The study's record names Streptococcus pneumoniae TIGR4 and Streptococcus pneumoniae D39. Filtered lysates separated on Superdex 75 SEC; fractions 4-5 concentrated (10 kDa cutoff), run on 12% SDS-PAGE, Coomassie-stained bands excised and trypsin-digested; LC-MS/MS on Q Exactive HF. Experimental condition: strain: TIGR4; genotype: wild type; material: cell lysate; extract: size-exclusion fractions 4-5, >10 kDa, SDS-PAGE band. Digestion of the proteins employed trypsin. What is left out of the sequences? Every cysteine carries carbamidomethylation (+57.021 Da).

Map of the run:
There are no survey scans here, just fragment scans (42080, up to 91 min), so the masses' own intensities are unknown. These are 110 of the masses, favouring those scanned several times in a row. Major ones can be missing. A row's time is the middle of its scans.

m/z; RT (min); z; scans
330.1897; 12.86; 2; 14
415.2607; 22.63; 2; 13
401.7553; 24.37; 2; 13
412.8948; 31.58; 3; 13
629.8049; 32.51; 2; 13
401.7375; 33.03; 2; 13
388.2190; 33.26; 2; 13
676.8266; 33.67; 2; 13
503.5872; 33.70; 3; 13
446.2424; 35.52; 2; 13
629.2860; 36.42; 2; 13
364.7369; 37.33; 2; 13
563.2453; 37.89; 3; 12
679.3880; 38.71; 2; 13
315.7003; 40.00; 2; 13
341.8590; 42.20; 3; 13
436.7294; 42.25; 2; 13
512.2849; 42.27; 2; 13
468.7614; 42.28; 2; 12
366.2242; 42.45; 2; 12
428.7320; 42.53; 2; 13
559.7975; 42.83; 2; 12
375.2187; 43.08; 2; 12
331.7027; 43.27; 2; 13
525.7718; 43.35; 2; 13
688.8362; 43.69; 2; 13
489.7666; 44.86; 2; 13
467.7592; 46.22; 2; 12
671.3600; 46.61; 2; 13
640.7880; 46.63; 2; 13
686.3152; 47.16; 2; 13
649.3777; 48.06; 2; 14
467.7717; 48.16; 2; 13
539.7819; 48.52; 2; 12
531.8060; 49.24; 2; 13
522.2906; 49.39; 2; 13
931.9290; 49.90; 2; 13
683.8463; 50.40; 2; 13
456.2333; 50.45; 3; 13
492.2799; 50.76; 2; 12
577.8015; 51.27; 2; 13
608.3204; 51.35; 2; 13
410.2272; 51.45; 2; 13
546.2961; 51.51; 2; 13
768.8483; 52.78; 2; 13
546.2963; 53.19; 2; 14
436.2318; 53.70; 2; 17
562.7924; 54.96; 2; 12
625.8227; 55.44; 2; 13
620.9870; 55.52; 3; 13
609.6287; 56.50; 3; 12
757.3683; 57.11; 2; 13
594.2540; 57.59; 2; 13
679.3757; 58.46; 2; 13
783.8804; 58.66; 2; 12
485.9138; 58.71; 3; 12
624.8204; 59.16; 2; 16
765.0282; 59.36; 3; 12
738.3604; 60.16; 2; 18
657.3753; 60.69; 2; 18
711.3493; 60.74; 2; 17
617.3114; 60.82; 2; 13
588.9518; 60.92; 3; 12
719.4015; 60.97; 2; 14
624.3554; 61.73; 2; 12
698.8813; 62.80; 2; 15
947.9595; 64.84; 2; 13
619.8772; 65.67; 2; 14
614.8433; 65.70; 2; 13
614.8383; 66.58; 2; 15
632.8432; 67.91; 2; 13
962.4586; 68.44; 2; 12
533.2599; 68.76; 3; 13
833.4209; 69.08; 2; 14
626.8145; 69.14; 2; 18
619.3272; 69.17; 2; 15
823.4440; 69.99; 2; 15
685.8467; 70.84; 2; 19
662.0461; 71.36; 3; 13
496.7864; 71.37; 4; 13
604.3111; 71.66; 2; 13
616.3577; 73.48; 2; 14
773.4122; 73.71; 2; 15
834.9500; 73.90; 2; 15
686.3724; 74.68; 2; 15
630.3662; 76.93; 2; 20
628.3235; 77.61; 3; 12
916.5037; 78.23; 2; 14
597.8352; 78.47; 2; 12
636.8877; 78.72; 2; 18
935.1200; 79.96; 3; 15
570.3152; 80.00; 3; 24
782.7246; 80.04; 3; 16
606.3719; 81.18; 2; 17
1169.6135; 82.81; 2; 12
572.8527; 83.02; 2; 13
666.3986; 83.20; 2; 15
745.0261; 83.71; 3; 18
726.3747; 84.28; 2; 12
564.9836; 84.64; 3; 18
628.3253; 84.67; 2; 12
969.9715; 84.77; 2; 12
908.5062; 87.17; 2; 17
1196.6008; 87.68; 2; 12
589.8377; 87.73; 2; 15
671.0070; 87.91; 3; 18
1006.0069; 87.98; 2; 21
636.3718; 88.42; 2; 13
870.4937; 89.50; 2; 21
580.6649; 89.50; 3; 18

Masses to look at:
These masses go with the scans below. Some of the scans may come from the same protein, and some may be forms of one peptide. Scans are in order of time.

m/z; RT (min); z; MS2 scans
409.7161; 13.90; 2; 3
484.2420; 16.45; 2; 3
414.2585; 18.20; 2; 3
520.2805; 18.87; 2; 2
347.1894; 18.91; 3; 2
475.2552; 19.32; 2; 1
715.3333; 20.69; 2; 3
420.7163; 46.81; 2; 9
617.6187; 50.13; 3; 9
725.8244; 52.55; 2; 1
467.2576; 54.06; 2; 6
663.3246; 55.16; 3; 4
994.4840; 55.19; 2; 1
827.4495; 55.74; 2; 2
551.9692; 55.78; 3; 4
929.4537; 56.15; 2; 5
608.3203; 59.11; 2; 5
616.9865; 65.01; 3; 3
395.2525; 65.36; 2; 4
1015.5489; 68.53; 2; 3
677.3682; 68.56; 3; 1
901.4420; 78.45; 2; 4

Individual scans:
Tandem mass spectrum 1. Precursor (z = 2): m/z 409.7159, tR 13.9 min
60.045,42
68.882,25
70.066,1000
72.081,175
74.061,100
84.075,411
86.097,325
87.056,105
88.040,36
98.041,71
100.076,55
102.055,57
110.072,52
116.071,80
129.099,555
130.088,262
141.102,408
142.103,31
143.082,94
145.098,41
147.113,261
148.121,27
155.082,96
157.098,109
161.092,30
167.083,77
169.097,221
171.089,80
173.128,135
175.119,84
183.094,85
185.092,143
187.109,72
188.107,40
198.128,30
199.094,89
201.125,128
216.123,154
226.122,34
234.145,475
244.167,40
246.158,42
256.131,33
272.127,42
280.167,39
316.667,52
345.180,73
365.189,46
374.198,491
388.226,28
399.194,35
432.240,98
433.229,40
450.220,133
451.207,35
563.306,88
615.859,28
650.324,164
Proposed peptide: APSLSESK 99%
Protein: Penicillin-binding protein 1A (ponA, Q04707) (or a close relative)
What each peak is: 60.045 Imm-S | 70.066 Imm-P | 86.097 Imm-L/I | 102.055 Imm-E | 130.088 y1-NH3 | 141.102 a2 | 147.113 y1 | 157.098 internal-PS-CO | 167.083 internal-PS-H2O | 169.097 b2 | 173.128 internal-SL-CO | 185.092 internal-PS | 201.125 internal-SL | 234.145 y2 | 256.131 b3 | 316.667 y6-H2O^2+ | 345.180 y3-H2O | 365.189 y7-H2O^2+ | 374.198 y7^2+ | 450.220 y4 | 563.306 y5

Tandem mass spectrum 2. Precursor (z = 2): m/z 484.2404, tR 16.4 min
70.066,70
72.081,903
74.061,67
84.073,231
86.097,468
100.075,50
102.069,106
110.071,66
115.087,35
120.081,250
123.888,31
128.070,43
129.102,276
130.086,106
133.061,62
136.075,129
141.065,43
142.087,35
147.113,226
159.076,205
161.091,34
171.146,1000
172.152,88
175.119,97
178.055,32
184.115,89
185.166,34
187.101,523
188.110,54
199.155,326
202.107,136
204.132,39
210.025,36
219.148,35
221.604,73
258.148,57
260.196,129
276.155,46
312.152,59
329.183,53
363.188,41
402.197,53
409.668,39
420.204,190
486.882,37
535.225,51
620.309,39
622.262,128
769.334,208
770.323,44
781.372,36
Proposed peptide: VVFSDGSEK 99%
Protein: Penicillin-binding protein 1A (ponA, Q04707) (or a close relative)
What each peak is: 72.081 Imm-V | 120.081 Imm-F | 129.102 y1-H2O | 130.086 y1-NH3 | 147.113 y1 | 171.146 a2 | 172.152 a2 isotope | 258.148 y2-H2O | 276.155 y2 | 363.188 y3 | 402.197 y4-H2O | 420.204 y4 | 535.225 y5 | 622.262 y6 | 769.334 y7

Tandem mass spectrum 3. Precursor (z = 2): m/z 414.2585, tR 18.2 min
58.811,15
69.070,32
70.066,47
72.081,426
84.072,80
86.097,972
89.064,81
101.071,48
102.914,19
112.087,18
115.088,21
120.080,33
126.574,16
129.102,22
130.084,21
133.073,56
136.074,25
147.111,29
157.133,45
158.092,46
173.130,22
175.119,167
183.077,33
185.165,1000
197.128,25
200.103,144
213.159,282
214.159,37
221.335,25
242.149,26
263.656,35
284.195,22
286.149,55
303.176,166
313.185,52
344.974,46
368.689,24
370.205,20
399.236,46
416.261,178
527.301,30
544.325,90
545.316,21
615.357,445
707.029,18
Proposed peptide: VIAQLGAR 99%
Protein: Penicillin-binding protein 1A (ponA, Q04707) (or a close relative)
What each peak is: 72.081 Imm-V | 86.097 Imm-L/I | 101.071 Imm-Q | 112.087 Imm-R-NH3 | 158.092 y1-NH3 | 175.119 y1 | 185.165 a2 | 200.103 internal-AQ | 213.159 b2 | 242.149 internal-QL | 284.195 b3 | 286.149 y3-NH3 | 303.176 y3 | 313.185 internal-IAQ | 370.205 internal-AQLG | 399.236 y4-NH3 | 416.261 y4 | 544.325 y5 | 615.357 y6

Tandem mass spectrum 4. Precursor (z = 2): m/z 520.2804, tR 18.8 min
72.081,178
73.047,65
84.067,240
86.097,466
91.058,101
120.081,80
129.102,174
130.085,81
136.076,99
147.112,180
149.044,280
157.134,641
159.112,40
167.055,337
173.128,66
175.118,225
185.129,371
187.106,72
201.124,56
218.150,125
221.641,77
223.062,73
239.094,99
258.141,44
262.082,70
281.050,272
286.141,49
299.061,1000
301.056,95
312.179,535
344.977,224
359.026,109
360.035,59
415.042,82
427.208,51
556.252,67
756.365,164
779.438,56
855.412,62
Proposed peptide: AIVSIEDHR 99%
Protein: Penicillin-binding protein 1A (ponA, Q04707) (or a close relative)
What each peak is: 72.081 Imm-V | 86.097 Imm-L/I | 157.134 a2 | 175.118 y1 | 185.129 b2 | 312.179 y2 | 427.208 y3 | 556.252 y4 | 756.365 y6

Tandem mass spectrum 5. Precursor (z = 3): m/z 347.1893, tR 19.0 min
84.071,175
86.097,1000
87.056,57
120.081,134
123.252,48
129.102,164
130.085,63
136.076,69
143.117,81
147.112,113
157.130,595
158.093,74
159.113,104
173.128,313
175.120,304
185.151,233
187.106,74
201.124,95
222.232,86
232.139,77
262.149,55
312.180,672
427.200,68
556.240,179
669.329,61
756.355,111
The same neutral mass as scan 4, in a different charge state and at about the same time. Shared peaks include scan 4's y1, y2, y3, y4 and y6.
Proposed peptide: AIVSIEDHR 99%
Protein: Penicillin-binding protein 1A (ponA, Q04707) (or a close relative)
What each peak is: 86.097 Imm-L/I | 157.130 a2 | 158.093 y1-NH3 | 159.113 internal-VS-CO | 175.120 y1 | 187.106 internal-VS | 312.180 y2 | 427.200 y3 | 556.240 y4 | 669.329 y5 | 756.355 y6

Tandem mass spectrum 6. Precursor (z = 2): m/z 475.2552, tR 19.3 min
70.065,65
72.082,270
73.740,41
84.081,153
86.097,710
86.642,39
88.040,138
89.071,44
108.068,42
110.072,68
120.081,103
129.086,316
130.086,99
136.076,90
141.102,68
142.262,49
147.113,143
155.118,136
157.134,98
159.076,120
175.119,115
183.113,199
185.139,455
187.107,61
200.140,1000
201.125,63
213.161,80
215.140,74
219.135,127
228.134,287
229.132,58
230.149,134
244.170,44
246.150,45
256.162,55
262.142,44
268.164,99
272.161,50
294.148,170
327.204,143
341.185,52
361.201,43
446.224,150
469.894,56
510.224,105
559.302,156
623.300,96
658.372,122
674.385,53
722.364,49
Proposed peptide: NLVLSEM[Oxidation]K 99%
Protein: Penicillin-binding protein 1A (ponA, Q04707) (or a close relative)
What each peak is: 72.082 Imm-V | 84.081 Imm-K-NH3 | 86.097 Imm-L/I | 130.086 y1-NH3 | 147.113 y1 | 183.113 internal-LS-H2O | 200.140 a2 | 201.125 internal-LS | 213.161 internal-LV | 228.134 b2 | 230.149 y2-CH4SO | 294.148 y2 | 327.204 b3 | 446.224 y4-CH4SO | 510.224 y4 | 623.300 y5 | 658.372 y6-CH4SO | 722.364 y6

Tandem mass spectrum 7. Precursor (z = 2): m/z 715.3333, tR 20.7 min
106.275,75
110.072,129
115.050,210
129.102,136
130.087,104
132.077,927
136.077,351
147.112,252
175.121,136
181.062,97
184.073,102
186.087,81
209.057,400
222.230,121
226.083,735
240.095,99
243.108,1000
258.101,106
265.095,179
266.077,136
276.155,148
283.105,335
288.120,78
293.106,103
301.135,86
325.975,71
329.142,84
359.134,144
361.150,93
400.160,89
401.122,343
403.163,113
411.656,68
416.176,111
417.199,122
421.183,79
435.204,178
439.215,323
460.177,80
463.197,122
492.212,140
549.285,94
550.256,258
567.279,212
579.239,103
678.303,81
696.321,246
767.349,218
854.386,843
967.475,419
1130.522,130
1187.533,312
Proposed peptide: NQGYISAEQYEK 99%
Protein: Penicillin-binding protein 1A (ponA, Q04707) (or a close relative)
What each peak is: 129.102 y1-H2O | 130.087 y1-NH3 | 136.077 Imm-Y | 147.112 y1 | 186.087 internal-QG | 226.083 b2-NH3 | 243.108 b2 | 276.155 y2 | 283.105 b3-NH3 | 288.120 internal-SAE | 416.176 internal-SAEQ | 439.215 y3 | 463.197 b4 | 550.256 y4-NH3 | 567.279 y4 | 678.303 y5-H2O | 696.321 y5 | 767.349 y6 | 854.386 y7 | 967.475 y8 | 1130.522 y9

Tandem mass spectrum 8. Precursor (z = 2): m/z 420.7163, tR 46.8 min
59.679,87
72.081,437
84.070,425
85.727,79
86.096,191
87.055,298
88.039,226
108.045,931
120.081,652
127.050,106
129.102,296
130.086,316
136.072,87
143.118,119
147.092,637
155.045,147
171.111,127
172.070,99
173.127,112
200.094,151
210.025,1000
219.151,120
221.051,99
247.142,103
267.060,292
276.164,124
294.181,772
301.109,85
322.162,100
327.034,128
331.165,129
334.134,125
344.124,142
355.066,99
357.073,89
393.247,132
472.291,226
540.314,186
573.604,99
Proposed peptide: NGEFVFK 99%
Protein: Penicillin-binding protein 1A (ponA, Q04707) (or a close relative)
What each peak is: 72.081 Imm-V | 87.055 a1 | 120.081 Imm-F | 129.102 y1-H2O | 130.086 y1-NH3 | 155.045 b2-NH3 | 172.070 b2 | 294.181 y2 | 301.109 b3 | 334.134 internal-GEF | 393.247 y3 | 540.314 y4

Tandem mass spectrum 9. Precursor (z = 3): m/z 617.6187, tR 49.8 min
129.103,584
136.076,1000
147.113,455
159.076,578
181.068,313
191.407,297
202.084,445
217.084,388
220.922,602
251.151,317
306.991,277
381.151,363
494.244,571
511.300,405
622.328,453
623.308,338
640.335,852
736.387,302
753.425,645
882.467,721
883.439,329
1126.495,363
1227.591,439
Proposed peptide: TGTSNYTDEEIENHIK 90%
Protein: Penicillin-binding protein 1A (ponA, Q04707) (or a close relative)
What each peak is: 129.103 y1-H2O | 136.076 Imm-Y | 147.113 y1 | 159.076 b2 | 202.084 internal-SN | 217.084 internal-TD | 251.151 internal-HI | 381.151 internal-ENH | 511.300 y4 | 622.328 y5-H2O | 623.308 y5-NH3 | 640.335 y5 | 753.425 y6 | 882.467 y7 | 1227.591 y10

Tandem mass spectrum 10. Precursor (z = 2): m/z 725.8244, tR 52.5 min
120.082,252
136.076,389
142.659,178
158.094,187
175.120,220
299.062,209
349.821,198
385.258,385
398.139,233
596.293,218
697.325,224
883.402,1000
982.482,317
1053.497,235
Proposed peptide: YSM[Oxidation]AVWTGYSNR 90%
Protein: Penicillin-binding protein 1A (ponA, Q04707) (or a close relative)
What each peak is: 136.076 Imm-Y | 158.094 y1-NH3 | 175.120 y1 | 398.139 b3 | 697.325 y6 | 883.402 y7 | 982.482 y8 | 1053.497 y9

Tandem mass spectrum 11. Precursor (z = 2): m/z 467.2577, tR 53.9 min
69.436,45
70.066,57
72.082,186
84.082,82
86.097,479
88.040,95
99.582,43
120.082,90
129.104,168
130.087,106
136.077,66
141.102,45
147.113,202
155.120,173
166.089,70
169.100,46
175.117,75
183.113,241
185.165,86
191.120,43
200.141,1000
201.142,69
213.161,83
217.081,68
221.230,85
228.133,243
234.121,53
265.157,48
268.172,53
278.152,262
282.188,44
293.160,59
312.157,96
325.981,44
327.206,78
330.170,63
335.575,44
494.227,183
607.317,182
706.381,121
Against scan 6, the neutral mass is about 16.00 Da lighter. The peaks in common include that scan's b2, b3 and y1. Moved by the same mass: scan 6's y2 to 278.152, y4 to 494.227, y5 to 607.317, y6 to 706.381.
Proposed peptide: NLVLSEMK 99%
Protein: Penicillin-binding protein 1A (ponA, Q04707) (or a close relative)
What each peak is: 72.082 Imm-V | 84.082 Imm-K-NH3 | 86.097 Imm-L/I | 130.087 y1-NH3 | 147.113 y1 | 185.165 internal-LV-CO | 200.141 a2 | 213.161 internal-LV | 217.081 internal-SE | 228.133 b2 | 278.152 y2 | 327.206 b3 | 494.227 y4 | 607.317 y5 | 706.381 y6

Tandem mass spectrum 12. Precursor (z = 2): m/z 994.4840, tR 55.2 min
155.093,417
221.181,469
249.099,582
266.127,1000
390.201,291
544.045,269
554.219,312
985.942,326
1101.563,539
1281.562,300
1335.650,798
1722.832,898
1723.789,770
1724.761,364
Proposed peptide: HQSSNVSFGINQAVETNR 60%
Protein: Penicillin-binding protein 1A (ponA, Q04707) (or a close relative), if the peptide is right
What each peak is: 249.099 b2-NH3 | 266.127 b2 | 1101.563 y10 | 1335.650 y12 | 1722.832 y16

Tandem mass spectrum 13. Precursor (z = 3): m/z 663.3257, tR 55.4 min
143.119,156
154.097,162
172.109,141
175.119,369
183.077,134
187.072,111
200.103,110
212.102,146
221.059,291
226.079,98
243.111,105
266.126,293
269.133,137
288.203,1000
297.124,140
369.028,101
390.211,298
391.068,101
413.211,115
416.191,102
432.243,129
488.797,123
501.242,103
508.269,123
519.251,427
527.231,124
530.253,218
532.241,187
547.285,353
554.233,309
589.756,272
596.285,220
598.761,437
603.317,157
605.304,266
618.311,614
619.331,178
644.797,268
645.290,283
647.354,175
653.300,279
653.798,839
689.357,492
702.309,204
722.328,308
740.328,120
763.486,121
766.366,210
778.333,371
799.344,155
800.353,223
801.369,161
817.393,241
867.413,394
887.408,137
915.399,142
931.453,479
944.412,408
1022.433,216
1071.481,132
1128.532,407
Proposed peptide: HQSSNVSFGINQAVETNR 99%
Protein: Penicillin-binding protein 1A (ponA, Q04707) (or a close relative)
What each peak is: 175.119 y1 | 266.126 b2 | 390.211 y3 | 413.211 internal-GINQ | 501.242 y4-H2O | 519.251 y4 | 554.233 b5 | 618.311 y5 | 653.300 b6 | 689.357 y6 | 722.328 b7-H2O | 740.328 b7 | 766.366 y14-NH3^2+ | 887.408 b8 | 931.453 y8 | 944.412 b9

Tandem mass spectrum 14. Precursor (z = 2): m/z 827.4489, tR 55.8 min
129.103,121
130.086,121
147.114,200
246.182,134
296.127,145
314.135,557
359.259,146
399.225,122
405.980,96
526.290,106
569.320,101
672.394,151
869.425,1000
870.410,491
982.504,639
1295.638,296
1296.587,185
Proposed peptide: RVNAQANDIPTDLVK 90%
Protein: Penicillin-binding protein 1A (ponA, Q04707) (or a close relative)
What each peak is: 129.103 y1-H2O | 130.086 y1-NH3 | 147.114 y1 | 246.182 y2 | 296.127 internal-PTD-H2O | 314.135 internal-PTD | 526.290 internal-PTDLV | 569.320 b5 | 672.394 y6 | 869.425 b8 | 982.504 b9 | 1295.638 b12

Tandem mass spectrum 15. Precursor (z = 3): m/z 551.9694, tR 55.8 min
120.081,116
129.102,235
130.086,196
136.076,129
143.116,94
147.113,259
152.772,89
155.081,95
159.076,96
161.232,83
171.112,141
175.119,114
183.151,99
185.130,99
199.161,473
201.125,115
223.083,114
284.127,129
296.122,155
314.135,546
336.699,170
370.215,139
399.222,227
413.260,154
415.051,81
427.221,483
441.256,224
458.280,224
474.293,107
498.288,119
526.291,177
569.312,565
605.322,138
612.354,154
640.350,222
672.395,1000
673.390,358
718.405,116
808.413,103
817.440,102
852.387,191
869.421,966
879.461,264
Same neutral mass as scan 14, in a different charge state and at about the same time. The peaks in common include that scan's b5, b8, y1 and y6.
Proposed peptide: RVNAQANDIPTDLVK 99%
Protein: Penicillin-binding protein 1A (ponA, Q04707) (or a close relative)
What each peak is: 120.081 b2-NH3^2+ | 129.102 y1-H2O | 130.086 y1-NH3 | 147.113 y1 | 296.122 internal-PTD-H2O | 314.135 internal-PTD | 336.699 y6^2+ | 370.215 b3 | 413.260 a4 | 427.221 internal-DIPT | 441.256 b4 | 474.293 y4 | 569.312 b5 | 612.354 a6 | 640.350 b6 | 672.395 y6 | 852.387 b8-NH3 | 869.421 b8

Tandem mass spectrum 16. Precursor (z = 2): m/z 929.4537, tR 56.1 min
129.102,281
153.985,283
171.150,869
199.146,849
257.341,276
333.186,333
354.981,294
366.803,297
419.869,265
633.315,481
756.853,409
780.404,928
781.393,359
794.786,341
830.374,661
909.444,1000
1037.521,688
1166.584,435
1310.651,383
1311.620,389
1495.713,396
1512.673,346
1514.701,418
Against scan 2, this peptide measures about 890.43 Da heavier. Shifted by that mass: scan 2's y1 to 1037.521 (y9 here), y2 to 1166.584 (y10 here), y4 to 1310.651 (y12 here), y6 to 1512.673 (y14 here).
Proposed peptide: VVFSDGSEKEFSNVGTR 99%
Protein: Penicillin-binding protein 1A (ponA, Q04707) (or a close relative)
What each peak is: 171.150 a2 | 199.146 b2 | 333.186 y3 | 756.853 y14^2+ | 780.404 y7 | 830.374 y15^2+ | 909.444 y8 | 1037.521 y9 | 1166.584 y10 | 1310.651 y12 | 1512.673 y14

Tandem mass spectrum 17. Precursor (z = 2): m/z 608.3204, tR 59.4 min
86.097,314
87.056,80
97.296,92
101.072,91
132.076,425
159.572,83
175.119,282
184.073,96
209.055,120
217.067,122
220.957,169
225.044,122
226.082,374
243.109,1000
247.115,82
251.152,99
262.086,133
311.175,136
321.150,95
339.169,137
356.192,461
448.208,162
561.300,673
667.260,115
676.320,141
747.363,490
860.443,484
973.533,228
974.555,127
Proposed peptide: NQLIADLGSER 99%
Protein: Penicillin-binding protein 1A (ponA, Q04707) (or a close relative)
What each peak is: 86.097 Imm-L/I | 87.056 a1 | 101.072 Imm-Q | 175.119 y1 | 226.082 b2-NH3 | 243.109 b2 | 339.169 b3-NH3 | 356.192 b3 | 448.208 y4 | 561.300 y5 | 676.320 y6 | 747.363 y7 | 860.443 y8 | 973.533 y9

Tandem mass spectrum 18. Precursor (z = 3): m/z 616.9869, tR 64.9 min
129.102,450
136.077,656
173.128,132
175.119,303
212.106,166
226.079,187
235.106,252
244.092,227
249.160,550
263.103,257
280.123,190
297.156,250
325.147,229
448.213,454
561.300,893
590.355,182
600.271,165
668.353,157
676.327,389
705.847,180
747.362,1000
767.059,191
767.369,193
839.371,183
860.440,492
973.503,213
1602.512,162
Against scan 17, this peptide measures about 633.31 Da heavier. The peaks in common include scan 17's y1, y4, y5, y6, y7 and y8.
Proposed peptide: IYDNKNQLIADLGSER 90%
Protein: Penicillin-binding protein 1A (ponA, Q04707) (or a close relative)
What each peak is: 136.077 Imm-Y | 175.119 y1 | 249.160 a2 | 448.213 y4 | 561.300 y5 | 676.327 y6 | 747.362 y7 | 860.440 y8

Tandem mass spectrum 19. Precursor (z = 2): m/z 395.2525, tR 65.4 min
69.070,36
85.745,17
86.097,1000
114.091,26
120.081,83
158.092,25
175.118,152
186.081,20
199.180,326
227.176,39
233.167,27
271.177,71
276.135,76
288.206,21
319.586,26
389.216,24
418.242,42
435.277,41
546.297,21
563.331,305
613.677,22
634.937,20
Proposed peptide: ILGAFLR 50%; IIGAFLR 50%
Protein: Penicillin-binding protein 1A (ponA, Q04707) (or a close relative)
What each peak is, taking the likeliest candidate: 86.097 Imm-L/I | 120.081 Imm-F | 158.092 y1-NH3 | 175.118 y1 | 199.180 a2 | 227.176 b2 | 271.177 y2-NH3 | 276.135 internal-GAF | 288.206 y2 | 418.242 y3-NH3 | 435.277 y3 | 546.297 y5-NH3 | 563.331 y5

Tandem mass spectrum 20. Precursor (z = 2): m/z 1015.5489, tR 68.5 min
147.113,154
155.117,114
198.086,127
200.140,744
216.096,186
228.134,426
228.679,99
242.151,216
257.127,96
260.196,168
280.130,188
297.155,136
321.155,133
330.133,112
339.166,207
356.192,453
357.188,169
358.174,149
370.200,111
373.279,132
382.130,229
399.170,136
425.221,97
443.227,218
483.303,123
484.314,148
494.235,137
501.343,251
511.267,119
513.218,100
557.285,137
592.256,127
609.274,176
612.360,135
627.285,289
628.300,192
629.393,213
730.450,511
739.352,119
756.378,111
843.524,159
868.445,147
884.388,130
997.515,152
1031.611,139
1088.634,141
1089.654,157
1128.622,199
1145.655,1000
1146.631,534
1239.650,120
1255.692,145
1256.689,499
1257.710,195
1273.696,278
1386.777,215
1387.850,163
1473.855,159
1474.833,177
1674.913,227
Proposed peptide: NLQSNSLQGGSTLTQQLIK 99%
Protein: Penicillin-binding protein 1A (ponA, Q04707)
What each peak is: 147.113 y1 | 198.086 internal-QS-H2O | 200.140 a2 | 216.096 internal-QS | 228.134 b2 | 242.151 internal-LQ | 260.196 y2 | 339.166 b3-NH3 | 356.192 b3 | 358.174 internal-TQQ | 373.279 y3 | 425.221 b4-H2O | 443.227 b4 | 484.314 y4-NH3 | 501.343 y4 | 612.360 y5-NH3 | 627.285 b6-NH3 | 629.393 y5 | 730.450 y6 | 843.524 y7 | 1031.611 y9 | 1088.634 y10 | 1128.622 y11-NH3 | 1145.655 y11 | 1255.692 y12-H2O | 1256.689 y12-NH3 | 1273.696 y12 | 1386.777 y13 | 1473.855 y14 | 1674.913 y16

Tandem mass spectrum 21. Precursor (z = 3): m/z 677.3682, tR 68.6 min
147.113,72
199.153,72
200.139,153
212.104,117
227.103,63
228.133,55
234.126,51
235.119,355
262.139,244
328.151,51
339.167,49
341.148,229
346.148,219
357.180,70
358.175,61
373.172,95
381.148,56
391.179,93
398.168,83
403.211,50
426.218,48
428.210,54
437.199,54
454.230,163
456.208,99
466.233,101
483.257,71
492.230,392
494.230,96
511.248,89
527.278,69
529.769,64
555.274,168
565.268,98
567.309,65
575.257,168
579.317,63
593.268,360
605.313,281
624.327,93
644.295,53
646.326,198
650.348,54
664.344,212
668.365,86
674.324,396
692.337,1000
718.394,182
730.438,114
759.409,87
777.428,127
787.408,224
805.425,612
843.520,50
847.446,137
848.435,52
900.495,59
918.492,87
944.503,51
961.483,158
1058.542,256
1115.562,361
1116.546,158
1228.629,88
The same neutral mass as scan 20, in a different charge state and at about the same time. The peaks in common include that scan's b2, y1, y6 and y7.
Proposed peptide: NLQSNSLQGGSTLTQQLIK 90%
Protein: Penicillin-binding protein 1A (ponA, Q04707)
What each peak is: 147.113 y1 | 200.139 a2 | 228.133 b2 | 339.167 b3-NH3 | 644.295 b6 | 730.438 y6 | 843.520 y7
Likely co-fragmented peptide: HPETGAVIIGPNELITEDK [z=3] - 235.119 b2 | 262.139 y2 | 391.179 y3 | 492.230 y4 | 593.268 b6 | 605.313 y5 | 718.394 y6 | 918.492 b9 | 961.483 y8 | 1228.629 y11

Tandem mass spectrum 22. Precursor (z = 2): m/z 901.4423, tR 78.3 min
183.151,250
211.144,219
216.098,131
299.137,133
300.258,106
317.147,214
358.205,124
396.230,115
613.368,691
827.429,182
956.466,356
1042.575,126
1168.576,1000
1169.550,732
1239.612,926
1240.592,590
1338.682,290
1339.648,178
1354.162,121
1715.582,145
Proposed peptide: TSQFVAPDELFAGYTR 90%
Protein: Penicillin-binding protein 1A (ponA, Q04707) (or a close relative)
What each peak is: 216.098 internal-SQ | 299.137 b3-H2O | 317.147 b3 | 1168.576 y10 | 1239.612 y11 | 1338.682 y12

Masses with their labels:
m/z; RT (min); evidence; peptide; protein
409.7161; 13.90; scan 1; APSLSESK; ponA (or a close relative)
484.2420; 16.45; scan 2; VVFSDGSEK; ponA (or a close relative)
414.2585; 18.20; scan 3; VIAQLGAR; ponA (or a close relative)
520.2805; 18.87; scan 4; AIVSIEDHR; ponA (or a close relative)
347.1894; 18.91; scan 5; AIVSIEDHR; ponA (or a close relative)
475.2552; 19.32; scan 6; NLVLSEM[Oxidation]K; ponA (or a close relative)
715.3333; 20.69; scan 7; NQGYISAEQYEK; ponA (or a close relative)
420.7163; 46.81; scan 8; NGEFVFK; ponA (or a close relative)
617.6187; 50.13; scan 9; TGTSNYTDEEIENHIK; ponA (or a close relative)
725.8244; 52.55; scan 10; YSM[Oxidation]AVWTGYSNR; ponA (or a close relative)
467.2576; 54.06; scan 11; NLVLSEMK; ponA (or a close relative)
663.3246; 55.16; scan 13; HQSSNVSFGINQAVETNR; ponA (or a close relative)
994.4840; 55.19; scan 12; HQSSNVSFGINQAVETNR (uncertain); ponA (or a close relative), if the peptide is right
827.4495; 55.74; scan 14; RVNAQANDIPTDLVK; ponA (or a close relative)
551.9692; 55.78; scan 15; RVNAQANDIPTDLVK; ponA (or a close relative)
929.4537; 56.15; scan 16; VVFSDGSEKEFSNVGTR; ponA (or a close relative)
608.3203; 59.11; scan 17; NQLIADLGSER; ponA (or a close relative)
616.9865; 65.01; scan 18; IYDNKNQLIADLGSER; ponA (or a close relative)
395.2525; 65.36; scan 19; ILGAFLR (I or L uncertain); ponA (or a close relative)
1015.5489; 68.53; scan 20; NLQSNSLQGGSTLTQQLIK; ponA
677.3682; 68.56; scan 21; NLQSNSLQGGSTLTQQLIK; ponA
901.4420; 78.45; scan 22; TSQFVAPDELFAGYTR; ponA (or a close relative)

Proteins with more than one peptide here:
- Scans 1, 2, 3, 4, 5, 6, 7, 8, 9, 10, 11, 13, 14, 15, 16, 17, 18, 19, 20, 21 and 22: 17 peptides of Penicillin-binding protein 1A (ponA, Q04707). These scans cover residues 39-46, 55-94, 106-131, 230-249, 341-366, 505-521, 558-589, 591-602 and 643-649 of its 719 residues. 16 of the peptides could also come from a close relative. Scan 12 may belong here too.